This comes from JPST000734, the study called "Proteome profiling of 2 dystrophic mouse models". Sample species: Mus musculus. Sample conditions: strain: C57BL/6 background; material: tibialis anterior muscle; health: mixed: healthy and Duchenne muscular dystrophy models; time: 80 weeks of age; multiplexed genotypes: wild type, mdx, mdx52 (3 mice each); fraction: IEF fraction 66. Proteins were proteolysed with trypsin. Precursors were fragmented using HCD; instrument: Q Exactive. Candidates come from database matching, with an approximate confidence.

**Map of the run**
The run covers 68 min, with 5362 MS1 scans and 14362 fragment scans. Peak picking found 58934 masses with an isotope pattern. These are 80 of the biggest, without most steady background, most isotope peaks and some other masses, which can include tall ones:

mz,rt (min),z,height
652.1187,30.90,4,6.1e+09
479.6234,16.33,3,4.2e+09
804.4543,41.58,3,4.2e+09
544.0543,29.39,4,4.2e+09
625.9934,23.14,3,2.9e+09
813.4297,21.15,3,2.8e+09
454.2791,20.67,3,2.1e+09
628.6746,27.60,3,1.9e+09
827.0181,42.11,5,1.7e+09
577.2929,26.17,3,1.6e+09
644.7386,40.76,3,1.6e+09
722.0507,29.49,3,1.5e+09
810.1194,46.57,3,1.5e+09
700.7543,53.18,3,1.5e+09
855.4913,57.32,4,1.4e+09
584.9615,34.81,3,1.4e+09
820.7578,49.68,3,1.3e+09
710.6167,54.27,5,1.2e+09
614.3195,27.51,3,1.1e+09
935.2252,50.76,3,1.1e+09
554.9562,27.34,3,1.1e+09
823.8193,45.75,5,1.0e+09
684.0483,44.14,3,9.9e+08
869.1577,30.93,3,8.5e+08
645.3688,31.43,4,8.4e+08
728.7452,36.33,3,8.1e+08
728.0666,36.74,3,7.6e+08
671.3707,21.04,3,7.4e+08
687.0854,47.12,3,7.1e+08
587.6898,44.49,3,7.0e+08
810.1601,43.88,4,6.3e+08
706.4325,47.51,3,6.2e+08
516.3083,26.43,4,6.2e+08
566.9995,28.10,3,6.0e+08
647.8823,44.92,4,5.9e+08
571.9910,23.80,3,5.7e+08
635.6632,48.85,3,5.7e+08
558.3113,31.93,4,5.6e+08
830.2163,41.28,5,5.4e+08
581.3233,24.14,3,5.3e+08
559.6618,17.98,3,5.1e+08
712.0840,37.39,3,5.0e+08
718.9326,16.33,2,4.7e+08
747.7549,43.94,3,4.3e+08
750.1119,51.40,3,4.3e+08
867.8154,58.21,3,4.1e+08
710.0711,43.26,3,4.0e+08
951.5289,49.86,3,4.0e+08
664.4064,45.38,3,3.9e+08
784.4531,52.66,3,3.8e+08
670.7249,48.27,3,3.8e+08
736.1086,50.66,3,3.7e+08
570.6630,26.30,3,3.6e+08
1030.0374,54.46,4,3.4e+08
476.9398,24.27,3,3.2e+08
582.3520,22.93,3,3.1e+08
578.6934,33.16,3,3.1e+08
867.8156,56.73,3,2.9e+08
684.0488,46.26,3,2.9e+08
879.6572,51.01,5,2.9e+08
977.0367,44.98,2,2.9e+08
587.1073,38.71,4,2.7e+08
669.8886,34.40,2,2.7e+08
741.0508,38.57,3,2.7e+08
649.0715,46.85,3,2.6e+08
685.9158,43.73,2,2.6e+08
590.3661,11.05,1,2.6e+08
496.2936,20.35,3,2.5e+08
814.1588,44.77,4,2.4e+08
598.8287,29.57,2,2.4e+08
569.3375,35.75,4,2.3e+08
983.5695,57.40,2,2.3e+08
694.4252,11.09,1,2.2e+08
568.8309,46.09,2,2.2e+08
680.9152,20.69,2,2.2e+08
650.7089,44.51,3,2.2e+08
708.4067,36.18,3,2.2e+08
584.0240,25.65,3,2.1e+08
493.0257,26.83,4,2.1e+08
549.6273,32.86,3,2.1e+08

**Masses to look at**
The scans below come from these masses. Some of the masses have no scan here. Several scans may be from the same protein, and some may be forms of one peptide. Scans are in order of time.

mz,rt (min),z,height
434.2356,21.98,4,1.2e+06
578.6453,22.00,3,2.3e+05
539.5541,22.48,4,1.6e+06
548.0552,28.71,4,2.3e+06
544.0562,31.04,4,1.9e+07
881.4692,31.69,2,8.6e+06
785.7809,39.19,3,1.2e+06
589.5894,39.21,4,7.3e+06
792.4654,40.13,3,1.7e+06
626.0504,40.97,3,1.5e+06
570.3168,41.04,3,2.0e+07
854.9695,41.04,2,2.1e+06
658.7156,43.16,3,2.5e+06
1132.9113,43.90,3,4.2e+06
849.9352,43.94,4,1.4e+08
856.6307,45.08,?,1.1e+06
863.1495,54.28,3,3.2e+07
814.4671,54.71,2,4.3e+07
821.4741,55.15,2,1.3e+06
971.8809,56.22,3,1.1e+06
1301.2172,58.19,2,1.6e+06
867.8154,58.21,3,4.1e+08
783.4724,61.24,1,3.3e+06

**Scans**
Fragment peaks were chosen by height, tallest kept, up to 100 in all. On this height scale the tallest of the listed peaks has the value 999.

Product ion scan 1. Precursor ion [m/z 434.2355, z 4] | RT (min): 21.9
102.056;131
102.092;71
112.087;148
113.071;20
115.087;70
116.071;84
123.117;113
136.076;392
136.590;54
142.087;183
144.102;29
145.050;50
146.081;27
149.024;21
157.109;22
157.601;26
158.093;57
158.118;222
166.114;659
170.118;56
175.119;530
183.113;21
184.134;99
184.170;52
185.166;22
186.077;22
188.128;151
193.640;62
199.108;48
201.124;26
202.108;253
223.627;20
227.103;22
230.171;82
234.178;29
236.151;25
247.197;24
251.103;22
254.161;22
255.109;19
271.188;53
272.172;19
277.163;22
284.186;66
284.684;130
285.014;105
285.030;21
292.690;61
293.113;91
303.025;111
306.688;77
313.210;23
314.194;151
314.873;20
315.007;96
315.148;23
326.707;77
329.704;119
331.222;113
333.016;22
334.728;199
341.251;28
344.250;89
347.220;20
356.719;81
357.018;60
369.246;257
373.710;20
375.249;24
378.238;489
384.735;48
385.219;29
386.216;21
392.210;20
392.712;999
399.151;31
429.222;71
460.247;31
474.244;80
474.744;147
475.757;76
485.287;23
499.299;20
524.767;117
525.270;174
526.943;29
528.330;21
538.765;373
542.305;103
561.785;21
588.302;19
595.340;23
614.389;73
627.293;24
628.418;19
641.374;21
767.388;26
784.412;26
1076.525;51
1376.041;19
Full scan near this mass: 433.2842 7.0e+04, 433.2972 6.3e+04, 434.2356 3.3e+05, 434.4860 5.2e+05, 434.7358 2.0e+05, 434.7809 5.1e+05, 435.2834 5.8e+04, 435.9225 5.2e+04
Peptide: [TMT6plex]-RPEGDYEVLDRR
ID confidence: 99%
Source protein: Golgb1 protein (Golgb1, B2RWW2)
Ion assignments: 102.056 immonium E, 112.087 immonium R-NH3, 136.076 immonium Y, 157.109 y(1)-H2O, 157.601 y(2)-NH3 2+, 158.093 y(1)-NH3, 166.114 y(2) 2+, 175.119 y(1), 193.640 b(1) 2+, 199.108 internal PE-CO, 223.627 y(3) 2+, 227.103 internal PE, 230.171 cleaved tag, 293.113 internal YE, 306.688 b(3) 2+, 313.210 y(2)-H2O, 314.194 y(2)-NH3, 329.704 y(5) 2+, 331.222 y(2), 385.219 y(6)-H2O 2+, 392.712 b(5) 2+, 399.151 internal PEGD, 429.222 y(3)-NH3, 474.244 b(6) 2+, 475.757 y(7) 2+, 538.765 b(7) 2+, 542.305 y(4)-NH3, 561.785 y(9) 2+, 588.302 b(8) 2+, 595.340 b(3)-NH3, 641.374 y(5)-NH3, 767.388 b(5)-NH3, 784.412 b(5), 1076.525 b(7)

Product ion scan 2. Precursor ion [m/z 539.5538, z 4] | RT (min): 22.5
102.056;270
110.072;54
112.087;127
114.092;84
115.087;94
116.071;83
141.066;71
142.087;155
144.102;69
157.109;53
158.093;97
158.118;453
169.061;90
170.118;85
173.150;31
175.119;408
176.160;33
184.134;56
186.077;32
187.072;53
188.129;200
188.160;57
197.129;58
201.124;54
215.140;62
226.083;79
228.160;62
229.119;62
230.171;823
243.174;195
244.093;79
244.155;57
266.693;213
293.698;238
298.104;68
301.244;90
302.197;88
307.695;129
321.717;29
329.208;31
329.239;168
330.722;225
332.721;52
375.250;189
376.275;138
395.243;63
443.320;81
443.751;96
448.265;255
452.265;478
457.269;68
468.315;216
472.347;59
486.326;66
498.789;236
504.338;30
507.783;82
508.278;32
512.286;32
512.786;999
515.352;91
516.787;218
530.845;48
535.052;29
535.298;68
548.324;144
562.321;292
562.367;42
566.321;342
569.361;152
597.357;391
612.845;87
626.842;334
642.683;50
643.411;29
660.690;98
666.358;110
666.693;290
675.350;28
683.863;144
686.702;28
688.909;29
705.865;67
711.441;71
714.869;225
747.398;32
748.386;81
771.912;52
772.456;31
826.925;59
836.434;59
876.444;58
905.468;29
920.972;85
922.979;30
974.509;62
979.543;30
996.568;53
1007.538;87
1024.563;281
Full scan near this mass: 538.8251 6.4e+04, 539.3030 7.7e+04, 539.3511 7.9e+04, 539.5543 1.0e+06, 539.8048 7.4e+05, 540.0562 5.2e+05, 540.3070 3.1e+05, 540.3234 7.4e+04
Peptide: [TMT6plex]-VRELE[Dehydrated]GEVENEQK[TMT6plex]R
ID confidence: 50%
Not ruled out: [TMT6plex]-VRELEGE[Dehydrated]VENEQK[TMT6plex]R [40%]
The doubt is over which residue is modified.
Source protein: Myosin-1 (Myh1, Q5SX40) (or a close relative)
Ion assignments (first sequence): 102.056 immonium E, 112.087 immonium R-NH3, 141.066 internal E[Dehydrated]G-CO, 157.109 y(1)-H2O, 158.093 y(1)-NH3, 169.061 internal E[Dehydrated]G, 175.119 y(1), 187.072 internal GE, 201.124 internal EV-CO, 226.083 internal EN-H2O, 229.119 internal EV, 230.171 cleaved tag, 243.174 b(2) 2+, 244.093 internal EN, 266.693 y(2) 2+, 298.104 internal E[Dehydrated]GE, 301.244 a(1), 307.695 b(3) 2+, 329.239 b(1), 330.722 y(3) 2+, 395.243 y(4) 2+, 443.751 y(5)-NH3 2+, 448.265 b(6) 2+, 452.265 y(5) 2+, 468.315 b(2)-NH3, 486.326 internal QK[TMT6plex], 507.783 y(6)-H2O 2+, 508.278 y(6)-NH3 2+, 512.786 b(7) 2+, 515.352 y(2)-NH3, 516.787 y(6) 2+, 535.052 p-H2O 4+, 535.298 p-NH3 4+, 562.321 b(8) 2+, 566.321 y(7) 2+, 597.357 b(3)-NH3, 626.842 b(9) 2+, 643.411 y(3)-NH3, 675.350 b(10)-NH3 2+, 683.863 b(10) 2+, 705.865 y(10)-H2O 2+, 714.869 y(10) 2+, 748.386 b(11) 2+, 772.456 y(4)-NH3, 826.925 y(12)-H2O 2+, 905.468 y(13)-NH3 2+, 996.568 a(7), 1007.538 b(7)-NH3, 1024.563 b(7)

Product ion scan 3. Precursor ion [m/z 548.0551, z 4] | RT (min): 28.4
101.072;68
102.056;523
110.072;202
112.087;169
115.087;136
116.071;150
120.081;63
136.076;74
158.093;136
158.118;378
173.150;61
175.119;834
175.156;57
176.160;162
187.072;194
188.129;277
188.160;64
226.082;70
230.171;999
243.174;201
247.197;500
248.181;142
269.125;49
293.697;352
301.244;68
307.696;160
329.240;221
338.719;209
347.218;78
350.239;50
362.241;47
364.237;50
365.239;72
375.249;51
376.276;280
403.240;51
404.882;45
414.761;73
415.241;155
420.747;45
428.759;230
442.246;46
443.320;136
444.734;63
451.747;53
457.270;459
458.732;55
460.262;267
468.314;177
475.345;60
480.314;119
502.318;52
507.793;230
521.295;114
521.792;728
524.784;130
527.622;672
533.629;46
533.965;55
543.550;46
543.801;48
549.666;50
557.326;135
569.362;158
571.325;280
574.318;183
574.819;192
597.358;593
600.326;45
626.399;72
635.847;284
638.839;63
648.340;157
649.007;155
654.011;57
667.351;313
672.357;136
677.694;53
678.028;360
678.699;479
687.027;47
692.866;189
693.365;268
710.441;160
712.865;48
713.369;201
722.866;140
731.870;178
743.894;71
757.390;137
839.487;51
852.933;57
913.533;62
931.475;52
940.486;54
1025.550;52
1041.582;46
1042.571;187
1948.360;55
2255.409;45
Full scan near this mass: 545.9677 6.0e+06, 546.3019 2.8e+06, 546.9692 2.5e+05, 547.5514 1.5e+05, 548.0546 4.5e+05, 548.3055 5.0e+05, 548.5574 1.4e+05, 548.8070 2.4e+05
Peptide: none found

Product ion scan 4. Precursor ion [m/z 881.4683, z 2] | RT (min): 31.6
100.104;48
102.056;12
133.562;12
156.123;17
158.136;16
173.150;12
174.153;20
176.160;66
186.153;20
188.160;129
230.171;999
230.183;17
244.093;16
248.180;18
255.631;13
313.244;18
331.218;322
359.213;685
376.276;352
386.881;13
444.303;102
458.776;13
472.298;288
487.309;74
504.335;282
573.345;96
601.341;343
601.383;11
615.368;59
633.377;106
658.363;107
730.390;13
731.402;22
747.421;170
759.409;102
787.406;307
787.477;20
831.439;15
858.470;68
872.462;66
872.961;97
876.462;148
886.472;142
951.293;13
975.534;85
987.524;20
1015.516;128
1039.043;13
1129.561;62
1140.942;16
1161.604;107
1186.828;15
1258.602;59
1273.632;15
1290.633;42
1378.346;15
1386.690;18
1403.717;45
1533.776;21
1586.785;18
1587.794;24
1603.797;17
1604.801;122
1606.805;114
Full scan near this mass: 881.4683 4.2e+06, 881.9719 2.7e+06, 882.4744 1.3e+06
Peptide: [TMT6plex]-ELEGEVENEQK[TMT6plex]
ID confidence: 99%
Source protein: Myosin-1 (Myh1, Q5SX40) (or a close relative)
Ion assignments: 102.056 immonium E, 230.171 cleaved tag, 244.093 internal EN, 331.218 a(1), 359.213 b(1), 376.276 y(1), 444.303 a(2), 472.298 b(2), 487.309 y(2)-NH3, 504.335 y(2), 573.345 a(3), 601.341 b(3), 615.368 y(3)-H2O, 633.377 y(3), 658.363 b(4), 730.390 y(4)-NH3, 747.421 y(4), 759.409 a(5), 787.406 b(5), 872.462 p-H2O 2+, 872.961 p-NH3 2+, 876.462 y(5), 886.472 b(6), 975.534 y(6), 987.524 a(7), 1015.516 b(7), 1129.561 b(8), 1161.604 y(8), 1258.602 b(9), 1290.633 y(9), 1386.690 y(10)-NH3, 1403.717 y(10)

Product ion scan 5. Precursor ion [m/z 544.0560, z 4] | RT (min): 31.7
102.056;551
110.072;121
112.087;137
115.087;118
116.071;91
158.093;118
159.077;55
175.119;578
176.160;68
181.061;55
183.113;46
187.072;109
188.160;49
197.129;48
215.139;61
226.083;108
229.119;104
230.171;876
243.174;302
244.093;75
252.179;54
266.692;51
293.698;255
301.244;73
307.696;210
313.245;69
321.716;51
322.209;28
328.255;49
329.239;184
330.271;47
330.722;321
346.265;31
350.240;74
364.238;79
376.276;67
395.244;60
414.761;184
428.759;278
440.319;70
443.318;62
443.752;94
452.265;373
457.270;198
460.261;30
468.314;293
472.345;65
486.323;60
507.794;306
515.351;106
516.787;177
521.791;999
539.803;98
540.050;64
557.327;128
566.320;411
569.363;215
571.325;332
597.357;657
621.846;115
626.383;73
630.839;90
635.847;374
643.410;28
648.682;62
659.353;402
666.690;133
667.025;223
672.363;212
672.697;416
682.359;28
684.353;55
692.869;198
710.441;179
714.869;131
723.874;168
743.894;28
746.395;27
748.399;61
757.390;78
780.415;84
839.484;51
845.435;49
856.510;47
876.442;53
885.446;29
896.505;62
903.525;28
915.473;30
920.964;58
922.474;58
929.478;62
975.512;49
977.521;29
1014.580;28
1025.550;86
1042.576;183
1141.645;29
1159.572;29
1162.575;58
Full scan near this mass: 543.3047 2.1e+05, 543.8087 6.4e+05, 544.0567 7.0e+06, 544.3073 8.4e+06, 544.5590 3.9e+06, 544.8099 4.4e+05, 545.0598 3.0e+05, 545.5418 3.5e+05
Peptide: [TMT6plex]-VRELEGEVENEQK[TMT6plex]R
ID confidence: 99%
Source protein: Myosin-1 (Myh1, Q5SX40) (or a close relative)
Ion assignments: 102.056 immonium E, 112.087 immonium R-NH3, 158.093 y(1)-NH3, 159.077 internal EG-CO, 175.119 y(1), 187.072 internal EG, 226.083 internal EN-H2O, 229.119 internal EV, 230.171 cleaved tag, 243.174 b(2) 2+, 244.093 internal EN, 266.692 y(2) 2+, 301.244 a(1), 307.696 b(3) 2+, 322.209 y(3)-NH3 2+, 329.239 b(1), 330.722 y(3) 2+, 364.238 b(4) 2+, 395.244 y(4) 2+, 428.759 b(5) 2+, 443.752 y(5)-NH3 2+, 452.265 y(5) 2+, 457.270 b(6) 2+, 468.314 b(2)-NH3, 486.323 internal QK[TMT6plex], 515.351 y(2)-NH3, 516.787 y(6) 2+, 521.791 b(7) 2+, 539.803 p-NH3 4+, 540.050 p-NH3 4+ isotope, 566.320 y(7) 2+, 571.325 b(8) 2+, 597.357 b(3)-NH3, 630.839 y(8) 2+, 635.847 b(9) 2+, 643.410 y(3)-NH3, 659.353 y(9) 2+, 684.353 b(10)-NH3 2+, 692.869 b(10) 2+, 710.441 b(4)-NH3, 714.869 y(10)-H2O 2+, 723.874 y(10) 2+, 757.390 b(11) 2+, 780.415 y(11) 2+, 839.484 b(5)-NH3, 856.510 b(5), 896.505 b(6)-NH3, 903.525 y(5), 1014.580 a(7), 1025.550 b(7)-NH3, 1042.576 b(7), 1141.645 b(8)

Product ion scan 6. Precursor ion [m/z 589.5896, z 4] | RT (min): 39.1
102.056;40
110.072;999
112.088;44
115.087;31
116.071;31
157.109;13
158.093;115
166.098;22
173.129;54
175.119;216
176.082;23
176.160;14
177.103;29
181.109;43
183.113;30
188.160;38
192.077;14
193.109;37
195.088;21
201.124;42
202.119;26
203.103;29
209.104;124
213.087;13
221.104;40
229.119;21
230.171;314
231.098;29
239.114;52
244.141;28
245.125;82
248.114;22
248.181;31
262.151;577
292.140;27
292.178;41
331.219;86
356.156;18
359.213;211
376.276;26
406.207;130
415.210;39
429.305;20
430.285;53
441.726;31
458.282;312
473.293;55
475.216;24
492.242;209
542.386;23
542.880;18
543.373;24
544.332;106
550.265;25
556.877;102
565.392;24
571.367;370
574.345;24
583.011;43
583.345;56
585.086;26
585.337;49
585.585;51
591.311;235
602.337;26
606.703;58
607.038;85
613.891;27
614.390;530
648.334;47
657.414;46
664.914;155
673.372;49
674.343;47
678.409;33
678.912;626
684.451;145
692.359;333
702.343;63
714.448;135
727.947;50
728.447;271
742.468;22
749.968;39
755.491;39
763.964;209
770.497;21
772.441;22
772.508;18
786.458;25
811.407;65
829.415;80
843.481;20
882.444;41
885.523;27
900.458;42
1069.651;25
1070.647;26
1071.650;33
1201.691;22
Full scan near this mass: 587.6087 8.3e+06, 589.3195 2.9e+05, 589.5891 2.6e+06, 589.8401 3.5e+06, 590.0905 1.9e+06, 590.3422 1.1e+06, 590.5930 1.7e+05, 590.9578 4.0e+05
Peptide: [TMT6plex]-EVIIAK[TMT6plex]DEVAHTVTESR
ID confidence: 99%
Source protein: RAC-beta serine/threonine-protein kinase (Akt2, Q60823)
Ion assignments: 102.056 immonium E, 110.072 immonium H, 112.088 immonium R-NH3, 157.109 y(1)-H2O, 158.093 y(1)-NH3, 173.129 internal TV-CO, 175.119 y(1), 181.109 internal AH-CO, 183.113 internal TV-H2O, 201.124 internal TV, 203.103 internal TE-CO, 209.104 internal AH, 213.087 internal TE-H2O, 221.104 internal HT-H2O, 229.119 internal EV, 230.171 cleaved tag, 231.098 internal TE, 239.114 internal HT, 244.141 y(2)-H2O, 245.125 y(2)-NH3, 262.151 y(2), 331.219 a(1), 359.213 b(1), 406.207 y(7)-H2O 2+, 415.210 y(7) 2+, 429.305 internal AK[TMT6plex], 430.285 a(2), 441.726 y(8)-H2O 2+, 458.282 b(2), 473.293 internal K[TMT6plex]D, 475.216 y(4)-NH3, 492.242 y(4), 542.386 internal IAK[TMT6plex], 543.373 a(3), 544.332 internal AK[TMT6plex]D, 556.877 b(6) 2+, 571.367 b(3), 585.086 p-H2O 4+, 585.337 p-NH3 4+, 585.585 p-NH3 4+ isotope, 591.311 y(5), 602.337 internal K[TMT6plex]DE, 614.390 b(7) 2+, 657.414 internal IAK[TMT6plex]D, 673.372 internal AK[TMT6plex]DE, 674.343 y(6)-H2O, 678.912 b(8) 2+, 684.451 b(4), 692.359 y(6), 728.447 b(9) 2+, 755.491 b(5), 763.964 b(10) 2+, 811.407 y(7)-H2O, 829.415 y(7), 882.444 y(8)-H2O, 900.458 y(8)

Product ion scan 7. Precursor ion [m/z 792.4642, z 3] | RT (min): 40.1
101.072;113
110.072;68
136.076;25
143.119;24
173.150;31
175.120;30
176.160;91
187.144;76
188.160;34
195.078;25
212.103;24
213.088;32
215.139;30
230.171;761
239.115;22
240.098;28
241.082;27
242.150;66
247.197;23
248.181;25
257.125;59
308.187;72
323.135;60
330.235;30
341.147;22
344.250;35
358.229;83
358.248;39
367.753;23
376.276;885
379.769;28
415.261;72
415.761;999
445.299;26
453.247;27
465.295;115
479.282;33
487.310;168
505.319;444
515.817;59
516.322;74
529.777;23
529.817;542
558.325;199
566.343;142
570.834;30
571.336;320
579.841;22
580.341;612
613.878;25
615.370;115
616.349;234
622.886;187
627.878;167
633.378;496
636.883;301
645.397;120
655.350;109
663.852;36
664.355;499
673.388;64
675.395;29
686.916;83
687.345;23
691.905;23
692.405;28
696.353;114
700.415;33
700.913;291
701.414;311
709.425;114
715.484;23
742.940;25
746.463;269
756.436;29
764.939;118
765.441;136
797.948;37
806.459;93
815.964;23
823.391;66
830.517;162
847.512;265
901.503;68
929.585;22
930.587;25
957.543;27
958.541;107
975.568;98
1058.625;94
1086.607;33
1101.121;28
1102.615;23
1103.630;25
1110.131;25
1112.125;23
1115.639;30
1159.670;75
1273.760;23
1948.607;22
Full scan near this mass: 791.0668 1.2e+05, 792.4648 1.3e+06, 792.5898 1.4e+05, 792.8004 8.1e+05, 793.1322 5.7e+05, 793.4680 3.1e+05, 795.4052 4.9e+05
Peptide: [TMT6plex]-QK[TMT6plex]DVETLQQTIQEK[TMT6plex]
ID confidence: 99%
Source protein: Golgb1 protein (Golgb1, B2RWW2)
Ion assignments: 101.072 immonium Q, 187.144 internal TL-CO, 215.139 internal TL, 230.171 cleaved tag, 242.150 internal LQ, 257.125 internal QQ, 308.187 y(3)-H2O 2+, 330.235 a(1), 358.229 b(1), 358.248 b(2) 2+, 376.276 y(1), 415.761 b(3) 2+, 465.295 b(4) 2+, 479.282 y(6)-H2O 2+, 487.310 y(2)-H2O, 505.319 y(2), 529.817 b(5) 2+, 571.336 b(6)-H2O 2+, 580.341 b(6) 2+, 615.370 y(3)-H2O, 616.349 y(3)-NH3, 627.878 b(7)-H2O 2+, 633.378 y(3), 636.883 b(7) 2+, 673.388 y(13) 3+, 691.905 b(8)-H2O 2+, 692.405 b(8)-NH3 2+, 700.913 b(8) 2+, 701.414 b(8) 2+ isotope, 715.484 b(2), 746.463 y(4), 764.939 b(9) 2+, 765.441 b(9) 2+ isotope, 806.459 b(10)-H2O 2+, 830.517 b(3), 847.512 y(5), 929.585 b(4), 930.587 b(4) isotope, 958.541 y(6)-NH3, 975.568 y(6), 1058.625 b(5), 1086.607 y(7)-NH3, 1103.630 y(7), 1159.670 b(6)

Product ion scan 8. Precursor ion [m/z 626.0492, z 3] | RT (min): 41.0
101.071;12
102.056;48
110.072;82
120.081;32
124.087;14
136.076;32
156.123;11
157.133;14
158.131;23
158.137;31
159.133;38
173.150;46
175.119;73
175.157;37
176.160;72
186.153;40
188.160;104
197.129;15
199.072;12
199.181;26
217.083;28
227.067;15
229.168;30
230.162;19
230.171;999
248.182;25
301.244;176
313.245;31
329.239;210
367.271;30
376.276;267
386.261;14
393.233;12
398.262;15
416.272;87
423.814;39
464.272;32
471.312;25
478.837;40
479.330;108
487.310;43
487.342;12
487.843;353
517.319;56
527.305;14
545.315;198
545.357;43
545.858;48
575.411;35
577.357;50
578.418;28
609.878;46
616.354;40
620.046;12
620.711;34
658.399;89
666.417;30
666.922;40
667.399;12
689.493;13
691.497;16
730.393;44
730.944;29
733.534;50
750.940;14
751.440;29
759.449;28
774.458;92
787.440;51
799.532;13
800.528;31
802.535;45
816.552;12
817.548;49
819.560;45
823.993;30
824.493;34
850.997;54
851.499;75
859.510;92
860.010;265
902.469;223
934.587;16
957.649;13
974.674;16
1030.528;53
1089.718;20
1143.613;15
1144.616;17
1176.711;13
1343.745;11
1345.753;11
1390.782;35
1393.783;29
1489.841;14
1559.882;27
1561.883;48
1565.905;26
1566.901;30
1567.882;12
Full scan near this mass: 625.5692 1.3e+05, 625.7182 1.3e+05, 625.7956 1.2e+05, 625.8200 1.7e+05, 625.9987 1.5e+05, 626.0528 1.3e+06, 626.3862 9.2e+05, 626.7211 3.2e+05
Peptide: [TMT6plex]-VSEIEDQLK[TMT6plex]K[TMT6plex]
ID confidence: 99%
Source protein: Golgb1 protein (Golgb1, B2RWW2)
Ion assignments: 101.071 immonium Q, 102.056 immonium E, 230.171 cleaved tag, 301.244 a(1), 329.239 b(1), 367.271 y(2) 2+, 376.276 y(1), 398.262 b(2)-H2O, 416.272 b(2), 423.814 y(3) 2+, 479.330 y(4)-NH3 2+, 487.843 y(4) 2+, 517.319 a(3), 527.305 b(3)-H2O, 545.315 b(3), 545.357 y(5) 2+, 545.858 y(5) 2+ isotope, 609.878 y(6) 2+, 620.046 p-H2O 3+, 658.399 b(4), 666.417 y(7) 2+, 666.922 y(7) 2+ isotope, 730.944 y(8) 2+, 733.534 y(2), 750.940 b(9) 2+, 759.449 a(5), 774.458 y(9) 2+, 787.440 b(5), 902.469 b(6), 957.649 y(4)-NH3, 974.674 y(4), 1030.528 b(7), 1143.613 b(8), 1144.616 b(8) isotope

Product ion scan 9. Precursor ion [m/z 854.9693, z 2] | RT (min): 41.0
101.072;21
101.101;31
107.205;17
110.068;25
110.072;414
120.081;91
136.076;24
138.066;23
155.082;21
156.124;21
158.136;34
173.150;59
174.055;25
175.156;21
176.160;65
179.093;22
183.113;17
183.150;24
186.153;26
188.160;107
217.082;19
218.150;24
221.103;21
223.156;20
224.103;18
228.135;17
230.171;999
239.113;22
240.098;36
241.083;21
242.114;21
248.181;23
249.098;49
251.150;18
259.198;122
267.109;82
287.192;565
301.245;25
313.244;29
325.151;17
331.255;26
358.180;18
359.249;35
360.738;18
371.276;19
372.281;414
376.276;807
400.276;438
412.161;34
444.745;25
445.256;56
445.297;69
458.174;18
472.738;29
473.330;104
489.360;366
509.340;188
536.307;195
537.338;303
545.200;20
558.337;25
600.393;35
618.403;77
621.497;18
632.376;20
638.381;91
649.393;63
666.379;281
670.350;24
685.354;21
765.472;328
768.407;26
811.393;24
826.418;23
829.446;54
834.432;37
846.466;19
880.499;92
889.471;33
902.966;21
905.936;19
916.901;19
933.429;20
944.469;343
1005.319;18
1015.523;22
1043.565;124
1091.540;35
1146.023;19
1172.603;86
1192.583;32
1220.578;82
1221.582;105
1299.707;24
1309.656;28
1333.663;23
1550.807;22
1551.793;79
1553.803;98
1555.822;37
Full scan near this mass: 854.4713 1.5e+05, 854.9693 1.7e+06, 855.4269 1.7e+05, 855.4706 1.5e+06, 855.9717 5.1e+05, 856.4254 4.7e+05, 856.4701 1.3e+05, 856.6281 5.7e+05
Peptide: [TMT6plex]-GIHEYDFEIK[TMT6plex]
ID confidence: 99%
Source protein: Guanine nucleotide-binding protein subunit alpha-13 (Gna13, P27601)
Ion assignments: 110.072 immonium H, 120.081 immonium F, 136.076 immonium Y, 223.156 internal IH-CO, 230.171 cleaved tag, 239.113 internal HE-CO, 249.098 internal HE-H2O, 251.150 internal IH, 259.198 a(1), 267.109 internal HE, 287.192 b(1), 359.249 y(1)-NH3, 372.281 a(2), 376.276 y(1), 400.276 b(2), 472.738 b(6) 2+, 489.360 y(2), 509.340 a(3), 537.338 b(3), 545.200 internal HEYD, 600.393 y(3)-H2O, 618.403 y(3), 638.381 a(4), 666.379 b(4), 765.472 y(4), 829.446 b(5), 880.499 y(5), 944.469 b(6), 1043.565 y(6), 1091.540 b(7), 1172.603 y(7), 1192.583 a(8), 1220.578 b(8), 1221.582 b(8) isotope, 1309.656 y(8), 1333.663 b(9)

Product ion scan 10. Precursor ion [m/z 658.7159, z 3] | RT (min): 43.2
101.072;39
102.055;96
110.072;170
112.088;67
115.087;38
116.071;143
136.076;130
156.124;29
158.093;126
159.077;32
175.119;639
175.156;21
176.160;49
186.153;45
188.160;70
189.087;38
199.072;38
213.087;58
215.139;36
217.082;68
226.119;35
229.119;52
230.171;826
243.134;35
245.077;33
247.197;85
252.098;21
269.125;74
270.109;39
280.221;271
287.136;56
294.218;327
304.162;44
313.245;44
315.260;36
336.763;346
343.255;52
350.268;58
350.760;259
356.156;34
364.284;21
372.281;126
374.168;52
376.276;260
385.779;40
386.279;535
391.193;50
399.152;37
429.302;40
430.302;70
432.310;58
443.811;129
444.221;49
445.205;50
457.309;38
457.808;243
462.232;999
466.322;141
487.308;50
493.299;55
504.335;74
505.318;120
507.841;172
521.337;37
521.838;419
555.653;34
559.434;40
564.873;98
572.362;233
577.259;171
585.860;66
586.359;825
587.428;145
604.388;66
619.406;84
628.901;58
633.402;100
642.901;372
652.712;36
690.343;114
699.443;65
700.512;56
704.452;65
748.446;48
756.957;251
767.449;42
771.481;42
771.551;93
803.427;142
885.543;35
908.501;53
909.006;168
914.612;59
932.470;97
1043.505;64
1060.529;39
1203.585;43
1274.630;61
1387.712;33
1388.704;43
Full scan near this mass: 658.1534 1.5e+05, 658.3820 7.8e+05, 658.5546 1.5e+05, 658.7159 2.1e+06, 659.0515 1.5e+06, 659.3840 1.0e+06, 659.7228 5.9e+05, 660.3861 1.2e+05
Peptide: [TMT6plex]-K[TMT6plex]IAE[Methyl]QELLDASER
ID confidence: 90%
Source protein: Myosin-1 (Myh1, Q5SX40) (or a close relative)
Ion assignments: 101.072 immonium Q, 102.055 immonium E, 112.088 immonium R-NH3, 158.093 y(1)-NH3, 159.077 internal AS, 175.119 y(1), 189.087 internal SE-CO, 199.072 internal SE-H2O, 215.139 internal EL-CO, 217.082 internal SE, 229.119 internal LD, 230.171 cleaved tag, 243.134 internal EL, 287.136 y(2)-NH3, 294.218 b(1) 2+, 304.162 y(2), 350.760 b(2) 2+, 374.168 y(3)-NH3, 386.279 b(3) 2+, 391.193 y(3), 444.221 y(4)-H2O, 445.205 y(4)-NH3, 457.808 b(4) 2+, 462.232 y(4), 521.838 b(5) 2+, 559.434 a(1), 577.259 y(5), 586.359 b(6) 2+, 587.428 b(1), 642.901 b(7) 2+, 652.712 p-H2O 3+, 690.343 y(6), 699.443 b(8) 2+, 700.512 b(2), 748.446 b(9)-NH3 2+, 756.957 b(9) 2+, 771.551 b(3), 803.427 y(7), 914.612 b(4), 932.470 y(8), 1043.505 y(9)-NH3, 1060.529 y(9), 1203.585 y(10), 1274.630 y(11), 1387.712 y(12), 1388.704 y(12) isotope

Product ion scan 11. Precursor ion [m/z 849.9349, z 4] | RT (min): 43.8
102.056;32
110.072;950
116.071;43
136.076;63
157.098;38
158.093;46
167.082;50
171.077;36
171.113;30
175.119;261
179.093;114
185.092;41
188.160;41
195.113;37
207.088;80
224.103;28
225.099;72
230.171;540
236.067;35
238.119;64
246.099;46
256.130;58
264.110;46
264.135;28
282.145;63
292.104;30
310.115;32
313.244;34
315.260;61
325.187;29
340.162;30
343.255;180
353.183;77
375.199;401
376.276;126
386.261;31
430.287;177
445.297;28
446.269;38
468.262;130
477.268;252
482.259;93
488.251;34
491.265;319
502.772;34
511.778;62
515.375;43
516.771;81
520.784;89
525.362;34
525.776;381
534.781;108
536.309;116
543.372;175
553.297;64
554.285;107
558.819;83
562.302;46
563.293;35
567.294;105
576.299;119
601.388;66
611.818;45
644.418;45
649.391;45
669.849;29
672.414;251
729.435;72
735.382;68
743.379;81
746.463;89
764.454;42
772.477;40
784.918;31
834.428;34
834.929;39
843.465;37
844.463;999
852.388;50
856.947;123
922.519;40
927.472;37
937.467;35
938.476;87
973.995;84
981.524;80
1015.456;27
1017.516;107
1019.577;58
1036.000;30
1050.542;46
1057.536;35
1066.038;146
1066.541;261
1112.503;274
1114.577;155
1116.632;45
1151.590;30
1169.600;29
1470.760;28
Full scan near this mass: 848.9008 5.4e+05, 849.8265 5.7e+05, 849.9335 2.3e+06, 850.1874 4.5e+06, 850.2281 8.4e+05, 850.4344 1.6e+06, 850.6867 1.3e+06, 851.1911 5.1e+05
Peptide: [TMT6plex]-LSLEGDHSTPPSAYGSVK[TMT6plex]PYTNFDAER
ID confidence: 99%
Source protein: Annexin A2 (Anxa2, P07356)
Ion assignments: 102.056 immonium E, 110.072 immonium H, 136.076 immonium Y, 157.098 internal PS-CO, 158.093 y(1)-NH3, 167.082 internal PS-H2O, 175.119 y(1), 185.092 internal PS, 195.113 internal PP, 207.088 internal HS-H2O, 225.099 internal HS, 230.171 cleaved tag, 238.119 internal PSA-H2O, 256.130 internal PSA, 264.135 internal PPS-H2O, 282.145 internal PPS, 310.115 internal GDH, 315.260 a(1), 343.255 b(1), 353.183 internal PPSA, 375.199 y(3), 430.287 b(2), 482.259 b(7)-H2O 2+, 491.265 b(7) 2+, 515.375 a(3), 525.362 b(3)-H2O, 525.776 b(8)-H2O 2+, 534.781 b(8) 2+, 543.372 b(3), 576.299 b(9)-H2O 2+, 601.388 internal GSVK[TMT6plex], 644.418 a(4), 672.414 b(4), 729.435 b(5), 735.382 y(10) 2+, 743.379 y(18) 3+, 784.918 y(11) 2+, 844.463 b(6), 852.388 y(7), 856.947 y(13) 2+, 938.476 y(14) 2+, 973.995 y(15) 2+, 981.524 b(7), 1015.456 y(8), 1017.516 y(16) 2+, 1050.542 b(8)-H2O, 1066.038 y(17) 2+, 1066.541 y(17) 2+ isotope, 1112.503 y(9), 1151.590 b(9)-H2O, 1169.600 b(9)

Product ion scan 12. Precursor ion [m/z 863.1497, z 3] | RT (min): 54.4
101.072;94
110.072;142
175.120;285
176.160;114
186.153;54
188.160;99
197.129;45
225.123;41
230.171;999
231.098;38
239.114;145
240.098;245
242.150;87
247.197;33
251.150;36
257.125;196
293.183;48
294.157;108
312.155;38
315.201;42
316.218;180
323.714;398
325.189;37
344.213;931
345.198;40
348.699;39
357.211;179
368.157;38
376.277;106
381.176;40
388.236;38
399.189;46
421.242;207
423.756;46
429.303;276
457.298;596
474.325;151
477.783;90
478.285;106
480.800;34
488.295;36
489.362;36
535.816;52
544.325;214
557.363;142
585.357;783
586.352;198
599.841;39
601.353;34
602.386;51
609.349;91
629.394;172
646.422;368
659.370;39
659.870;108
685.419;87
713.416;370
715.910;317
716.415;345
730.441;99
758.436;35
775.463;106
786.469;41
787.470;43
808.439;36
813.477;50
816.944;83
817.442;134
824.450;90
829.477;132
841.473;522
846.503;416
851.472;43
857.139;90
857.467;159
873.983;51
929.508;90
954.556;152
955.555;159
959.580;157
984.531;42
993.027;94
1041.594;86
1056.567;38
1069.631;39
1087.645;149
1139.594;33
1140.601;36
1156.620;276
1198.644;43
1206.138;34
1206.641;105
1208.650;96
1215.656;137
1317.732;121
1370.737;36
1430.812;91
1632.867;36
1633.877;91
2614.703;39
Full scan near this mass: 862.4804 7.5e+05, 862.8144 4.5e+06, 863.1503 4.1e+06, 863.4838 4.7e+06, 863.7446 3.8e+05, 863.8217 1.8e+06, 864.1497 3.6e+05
Peptide: [TMT6plex]-NLQQEISDLTEQIAEGGK[TMT6plex]R
ID confidence: 90%
Source protein: Myosin-1 (Myh1, Q5SX40) (or a close relative)
Ion assignments: 101.072 immonium Q, 175.120 y(1), 230.171 cleaved tag, 231.098 internal TE, 242.150 internal LQ, 257.125 internal QQ, 315.201 y(4)-NH3 2+, 316.218 a(1), 323.714 y(4) 2+, 344.213 b(1), 388.236 y(5) 2+, 423.756 y(6) 2+, 429.303 a(2), 457.298 b(2), 535.816 y(8)-NH3 2+, 544.325 y(8) 2+, 557.363 a(3), 585.357 b(3), 599.841 y(9)-H2O 2+, 601.353 internal EGGK[TMT6plex], 629.394 y(4)-NH3, 646.422 y(4), 659.370 y(10) 2+, 685.419 a(4), 713.416 b(4), 715.910 y(11) 2+, 716.415 y(11) 2+ isotope, 758.436 y(5)-NH3, 775.463 y(5), 816.944 y(13) 2+, 817.442 y(13) 2+ isotope, 824.450 b(5)-H2O, 829.477 y(6)-NH3, 846.503 y(6), 857.139 p-H2O 3+, 857.467 p-NH3 3+, 959.580 y(7), 993.027 y(16)-H2O 2+, 1069.631 y(8)-H2O, 1087.645 y(8), 1139.594 b(8)-H2O, 1140.601 b(8)-H2O isotope, 1198.644 b(18)-NH3 2+, 1317.732 y(10), 1430.812 y(11), 1632.867 y(13)

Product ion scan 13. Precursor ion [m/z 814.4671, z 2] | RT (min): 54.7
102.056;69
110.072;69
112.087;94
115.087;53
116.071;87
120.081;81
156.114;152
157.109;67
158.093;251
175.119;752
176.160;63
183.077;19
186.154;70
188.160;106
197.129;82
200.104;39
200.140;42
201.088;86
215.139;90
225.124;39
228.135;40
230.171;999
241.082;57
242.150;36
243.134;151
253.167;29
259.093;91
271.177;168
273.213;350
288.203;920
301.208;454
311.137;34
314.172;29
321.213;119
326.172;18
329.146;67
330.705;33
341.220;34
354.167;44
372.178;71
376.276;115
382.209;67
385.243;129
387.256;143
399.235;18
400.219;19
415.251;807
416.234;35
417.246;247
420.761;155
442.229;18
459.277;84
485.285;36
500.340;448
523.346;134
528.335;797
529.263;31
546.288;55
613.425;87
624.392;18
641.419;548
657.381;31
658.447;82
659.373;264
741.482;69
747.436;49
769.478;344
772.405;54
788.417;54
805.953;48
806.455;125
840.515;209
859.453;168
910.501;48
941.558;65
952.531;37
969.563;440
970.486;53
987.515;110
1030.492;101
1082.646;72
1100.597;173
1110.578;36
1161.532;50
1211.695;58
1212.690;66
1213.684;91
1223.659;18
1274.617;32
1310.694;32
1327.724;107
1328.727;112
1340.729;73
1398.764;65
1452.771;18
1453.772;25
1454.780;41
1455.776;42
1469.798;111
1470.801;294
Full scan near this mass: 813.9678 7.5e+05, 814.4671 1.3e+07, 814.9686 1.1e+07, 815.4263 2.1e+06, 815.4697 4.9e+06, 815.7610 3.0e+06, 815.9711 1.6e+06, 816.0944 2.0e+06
Peptide: [TMT6plex]-ANLLQAEIEELR
ID confidence: 99%
Source protein: Myosin-1 (Myh1, Q5SX40) (or a close relative)
Ion assignments: 102.056 immonium E, 112.087 immonium R-NH3, 157.109 y(1)-H2O, 158.093 y(1)-NH3, 175.119 y(1), 183.077 internal AE-H2O, 200.104 internal QA, 200.140 internal NL-CO, 201.088 internal AE, 215.139 internal EI-CO, 225.124 internal EI-H2O, 228.135 internal NL, 230.171 cleaved tag, 241.082 internal EE-H2O, 242.150 internal LQ, 243.134 internal EI, 259.093 internal EE, 271.177 y(2)-NH3, 273.213 a(1), 288.203 y(2), 301.208 b(1), 311.137 internal QAE-H2O, 314.172 internal AEI, 329.146 internal QAE, 341.220 internal NLL, 354.167 internal EIE-H2O, 372.178 internal EIE, 387.256 a(2), 399.235 y(3)-H2O, 400.219 y(3)-NH3, 415.251 b(2), 417.246 y(3), 442.229 internal LQAE, 500.340 a(3), 528.335 b(3), 529.263 y(4)-NH3, 546.288 y(4), 613.425 a(4), 624.392 b(4)-NH3, 641.419 b(4), 659.373 y(5), 741.482 a(5), 769.478 b(5), 788.417 y(6), 805.953 p-NH3 2+, 840.515 b(6), 859.453 y(7), 941.558 a(7), 952.531 b(7)-NH3, 969.563 b(7), 970.486 y(8)-NH3, 987.515 y(8), 1082.646 b(8), 1100.597 y(9), 1211.695 b(9), 1212.690 b(9) isotope, 1213.684 y(10), 1310.694 y(11)-NH3, 1327.724 y(11), 1328.727 y(11) isotope, 1340.729 b(10)
Another precursor seems to contribute: [TMT6plex]-TQPTDEEMLFIYSHFK[TMT6plex] [z=3] - 376.276 y(1), 459.277 b(2), 523.346 y(2), 657.381 b(4), 747.436 y(4), 772.405 b(5), 910.501 y(5), 1030.492 b(7), 1161.532 b(8), 1274.617 b(9)

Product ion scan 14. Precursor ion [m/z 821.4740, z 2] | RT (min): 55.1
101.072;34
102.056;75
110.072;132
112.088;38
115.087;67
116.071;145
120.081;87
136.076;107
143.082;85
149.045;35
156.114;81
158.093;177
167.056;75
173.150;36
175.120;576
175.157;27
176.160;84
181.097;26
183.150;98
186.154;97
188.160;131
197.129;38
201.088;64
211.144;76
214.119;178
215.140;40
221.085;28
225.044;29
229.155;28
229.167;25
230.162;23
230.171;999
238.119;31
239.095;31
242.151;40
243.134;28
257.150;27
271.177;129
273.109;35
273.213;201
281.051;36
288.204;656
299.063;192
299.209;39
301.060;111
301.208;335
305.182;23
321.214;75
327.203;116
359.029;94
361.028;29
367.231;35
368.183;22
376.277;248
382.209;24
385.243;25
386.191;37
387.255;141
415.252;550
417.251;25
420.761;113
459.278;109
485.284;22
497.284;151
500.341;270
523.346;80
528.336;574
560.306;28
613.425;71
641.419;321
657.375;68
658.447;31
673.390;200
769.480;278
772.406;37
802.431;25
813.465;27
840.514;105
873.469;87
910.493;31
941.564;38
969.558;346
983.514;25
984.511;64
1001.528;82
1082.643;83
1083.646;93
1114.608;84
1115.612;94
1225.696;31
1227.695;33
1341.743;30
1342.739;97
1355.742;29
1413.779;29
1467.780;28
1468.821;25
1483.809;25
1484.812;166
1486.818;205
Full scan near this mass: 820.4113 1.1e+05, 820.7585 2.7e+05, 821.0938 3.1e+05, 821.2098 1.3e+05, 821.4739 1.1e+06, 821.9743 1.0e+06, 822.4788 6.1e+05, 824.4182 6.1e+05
Compared with scan 13, the neutral mass is about 14.01 Da heavier. Shared peaks include that scan's b(4), b(5), b(6), b(7), b(8), y(1), y(2) and y(3). Shifted by that mass: scan 13's b(9) to 1225.696, y(4) to 560.306, y(5) to 673.390, y(6) to 802.431, y(7) to 873.469.
Peptide: [TMT6plex]-ANLLQAEIE[Methyl]ELR
ID confidence: 90%
Source protein: Myosin-1 (Myh1, Q5SX40) (or a close relative)
Ion assignments: 101.072 immonium Q, 102.056 immonium E, 112.088 immonium R-NH3, 158.093 y(1)-NH3, 175.120 y(1), 201.088 internal AE, 215.140 internal EI-CO, 229.155 internal IE[Methyl]-CO, 230.171 cleaved tag, 242.151 internal LQ, 243.134 internal EI, 257.150 internal IE[Methyl], 271.177 y(2)-NH3, 273.109 internal E[Methyl]E, 273.213 a(1), 288.204 y(2), 301.208 b(1), 368.183 internal EIE[Methyl]-H2O, 386.191 internal EIE[Methyl], 387.255 a(2), 415.252 b(2), 417.251 y(3), 500.341 a(3), 528.336 b(3), 560.306 y(4), 613.425 a(4), 641.419 b(4), 673.390 y(5), 769.480 b(5), 802.431 y(6), 840.514 b(6), 873.469 y(7), 941.564 a(7), 969.558 b(7), 983.514 y(8)-H2O, 984.511 y(8)-NH3, 1001.528 y(8), 1082.643 b(8), 1083.646 b(8) isotope, 1114.608 y(9), 1115.612 y(9) isotope, 1225.696 b(9), 1227.695 y(10), 1341.743 y(11)

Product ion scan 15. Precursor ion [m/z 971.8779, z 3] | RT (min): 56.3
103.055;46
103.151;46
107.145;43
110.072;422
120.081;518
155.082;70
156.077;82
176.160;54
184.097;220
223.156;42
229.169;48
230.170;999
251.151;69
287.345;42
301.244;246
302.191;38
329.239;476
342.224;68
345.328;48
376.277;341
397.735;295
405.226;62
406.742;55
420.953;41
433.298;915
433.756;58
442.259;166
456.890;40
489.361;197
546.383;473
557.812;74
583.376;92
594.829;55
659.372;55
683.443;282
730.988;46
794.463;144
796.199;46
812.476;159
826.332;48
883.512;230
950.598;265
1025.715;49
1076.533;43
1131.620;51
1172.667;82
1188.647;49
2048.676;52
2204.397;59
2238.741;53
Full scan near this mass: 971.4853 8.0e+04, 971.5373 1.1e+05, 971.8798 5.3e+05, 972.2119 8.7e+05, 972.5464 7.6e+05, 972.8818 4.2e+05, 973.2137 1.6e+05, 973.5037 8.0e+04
Peptide: [TMT6plex]-VPASK[Succinyl]AFTGFIVEADTPGIHIGK[TMT6plex]
ID confidence: 40%
Source protein: Medium-chain specific acyl-CoA dehydrogenase, mitochondrial (Acadm, P45952), if the peptide is right
Ion assignments: 110.072 immonium H, 120.081 immonium F, 155.082 internal PG, 223.156 internal IH-CO, 230.170 cleaved tag, 251.151 internal IH, 301.244 a(1), 329.239 b(1), 342.224 y(4) 2+, 376.277 y(1), 397.735 b(5)-H2O 2+, 405.226 internal PGIH, 406.742 b(5) 2+, 433.298 y(2), 442.259 b(6) 2+, 546.383 y(3), 594.829 b(9) 2+, 683.443 y(4), 794.463 b(5)-H2O, 812.476 b(5), 883.512 b(6), 950.598 y(7), 1131.620 b(8), 1188.647 b(9)

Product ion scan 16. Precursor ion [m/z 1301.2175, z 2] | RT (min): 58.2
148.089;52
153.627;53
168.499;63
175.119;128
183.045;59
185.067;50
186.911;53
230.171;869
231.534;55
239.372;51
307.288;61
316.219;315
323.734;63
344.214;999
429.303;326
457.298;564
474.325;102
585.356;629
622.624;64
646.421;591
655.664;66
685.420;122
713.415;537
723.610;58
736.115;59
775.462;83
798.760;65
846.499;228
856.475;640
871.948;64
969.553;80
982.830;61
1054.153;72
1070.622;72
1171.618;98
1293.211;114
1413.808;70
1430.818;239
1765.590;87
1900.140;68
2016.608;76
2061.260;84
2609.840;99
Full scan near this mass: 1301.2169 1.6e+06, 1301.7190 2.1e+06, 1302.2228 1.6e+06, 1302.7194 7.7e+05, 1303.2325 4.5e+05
Against scan 12, this peptide measures about 13.99 Da heavier. Shared peaks include scan 12's b(2), b(3), b(4), y(1), y(4), y(5), y(6) and y(11).
Peptide: [TMT6plex]-NLQQE[Methyl]ISDLTEQIAEGGK[TMT6plex]R
ID confidence: 90%
Source protein: Myosin-1 (Myh1, Q5SX40) (or a close relative)
Ion assignments: 175.119 y(1), 230.171 cleaved tag, 316.219 a(1), 344.214 b(1), 429.303 a(2), 457.298 b(2), 585.356 b(3), 646.421 y(4), 685.420 a(4), 713.415 b(4), 775.462 y(5), 846.499 y(6), 856.475 b(5), 969.553 b(6), 1070.622 y(8)-NH3, 1171.618 b(8), 1430.818 y(11)

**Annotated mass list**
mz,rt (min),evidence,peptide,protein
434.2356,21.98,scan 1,[TMT6plex]-RPEGDYEVLDRR,Golgb1
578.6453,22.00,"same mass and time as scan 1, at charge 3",[TMT6plex]-RPEGDYEVLDRR,Golgb1
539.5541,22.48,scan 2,[TMT6plex]-VRELE[Dehydrated]GEVENEQK[TMT6plex]R (site uncertain),Myh1 (or a close relative)
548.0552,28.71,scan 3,no label,-
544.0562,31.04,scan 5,[TMT6plex]-VRELEGEVENEQK[TMT6plex]R,Myh1 (or a close relative)
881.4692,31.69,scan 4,[TMT6plex]-ELEGEVENEQK[TMT6plex],Myh1 (or a close relative)
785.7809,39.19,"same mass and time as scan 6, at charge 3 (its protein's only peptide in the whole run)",[TMT6plex]-EVIIAK[TMT6plex]DEVAHTVTESR,Akt2 (rests on one peptide)
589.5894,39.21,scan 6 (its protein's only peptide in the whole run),[TMT6plex]-EVIIAK[TMT6plex]DEVAHTVTESR,Akt2 (rests on one peptide)
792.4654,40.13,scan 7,[TMT6plex]-QK[TMT6plex]DVETLQQTIQEK[TMT6plex],Golgb1
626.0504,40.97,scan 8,[TMT6plex]-VSEIEDQLK[TMT6plex]K[TMT6plex],Golgb1
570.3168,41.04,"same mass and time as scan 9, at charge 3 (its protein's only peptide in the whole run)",[TMT6plex]-GIHEYDFEIK[TMT6plex],Gna13 (rests on one peptide)
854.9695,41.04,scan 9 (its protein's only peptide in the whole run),[TMT6plex]-GIHEYDFEIK[TMT6plex],Gna13 (rests on one peptide)
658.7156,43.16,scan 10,[TMT6plex]-K[TMT6plex]IAE[Methyl]QELLDASER,Myh1 (or a close relative)
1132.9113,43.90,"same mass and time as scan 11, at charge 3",[TMT6plex]-LSLEGDHSTPPSAYGSVK[TMT6plex]PYTNFDAER,Anxa2
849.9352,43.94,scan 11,[TMT6plex]-LSLEGDHSTPPSAYGSVK[TMT6plex]PYTNFDAER,Anxa2
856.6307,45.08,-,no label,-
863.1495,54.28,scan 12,[TMT6plex]-NLQQEISDLTEQIAEGGK[TMT6plex]R,Myh1 (or a close relative)
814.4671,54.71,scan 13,[TMT6plex]-ANLLQAEIEELR,Myh1 (or a close relative)
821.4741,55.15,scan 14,[TMT6plex]-ANLLQAEIE[Methyl]ELR,Myh1 (or a close relative)
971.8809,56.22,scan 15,[TMT6plex]-VPASK[Succinyl]AFTGFIVEADTPGIHIGK[TMT6plex] (only a guess),"Acadm, if the peptide is right"
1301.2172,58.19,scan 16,[TMT6plex]-NLQQE[Methyl]ISDLTEQIAEGGK[TMT6plex]R,Myh1 (or a close relative)
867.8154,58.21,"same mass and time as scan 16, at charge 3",[TMT6plex]-NLQQE[Methyl]ISDLTEQIAEGGK[TMT6plex]R,Myh1 (or a close relative)
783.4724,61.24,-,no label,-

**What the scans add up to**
- Scans 1, 7 and 8: 3 peptides of Golgb1 protein (Golgb1, B2RWW2). These scans cover residues 594-605, 887-900 and 2654-2663 of its 3238 residues.
- Scans 2, 4, 5, 10, 12, 13, 14 and 16: 5 peptides of Myosin-1 (Myh1, Q5SX40). These scans cover residues 1511-1529, 1685-1696, 1707-1719 and 1826-1839 of its 1942 residues. Each could also come from a close relative.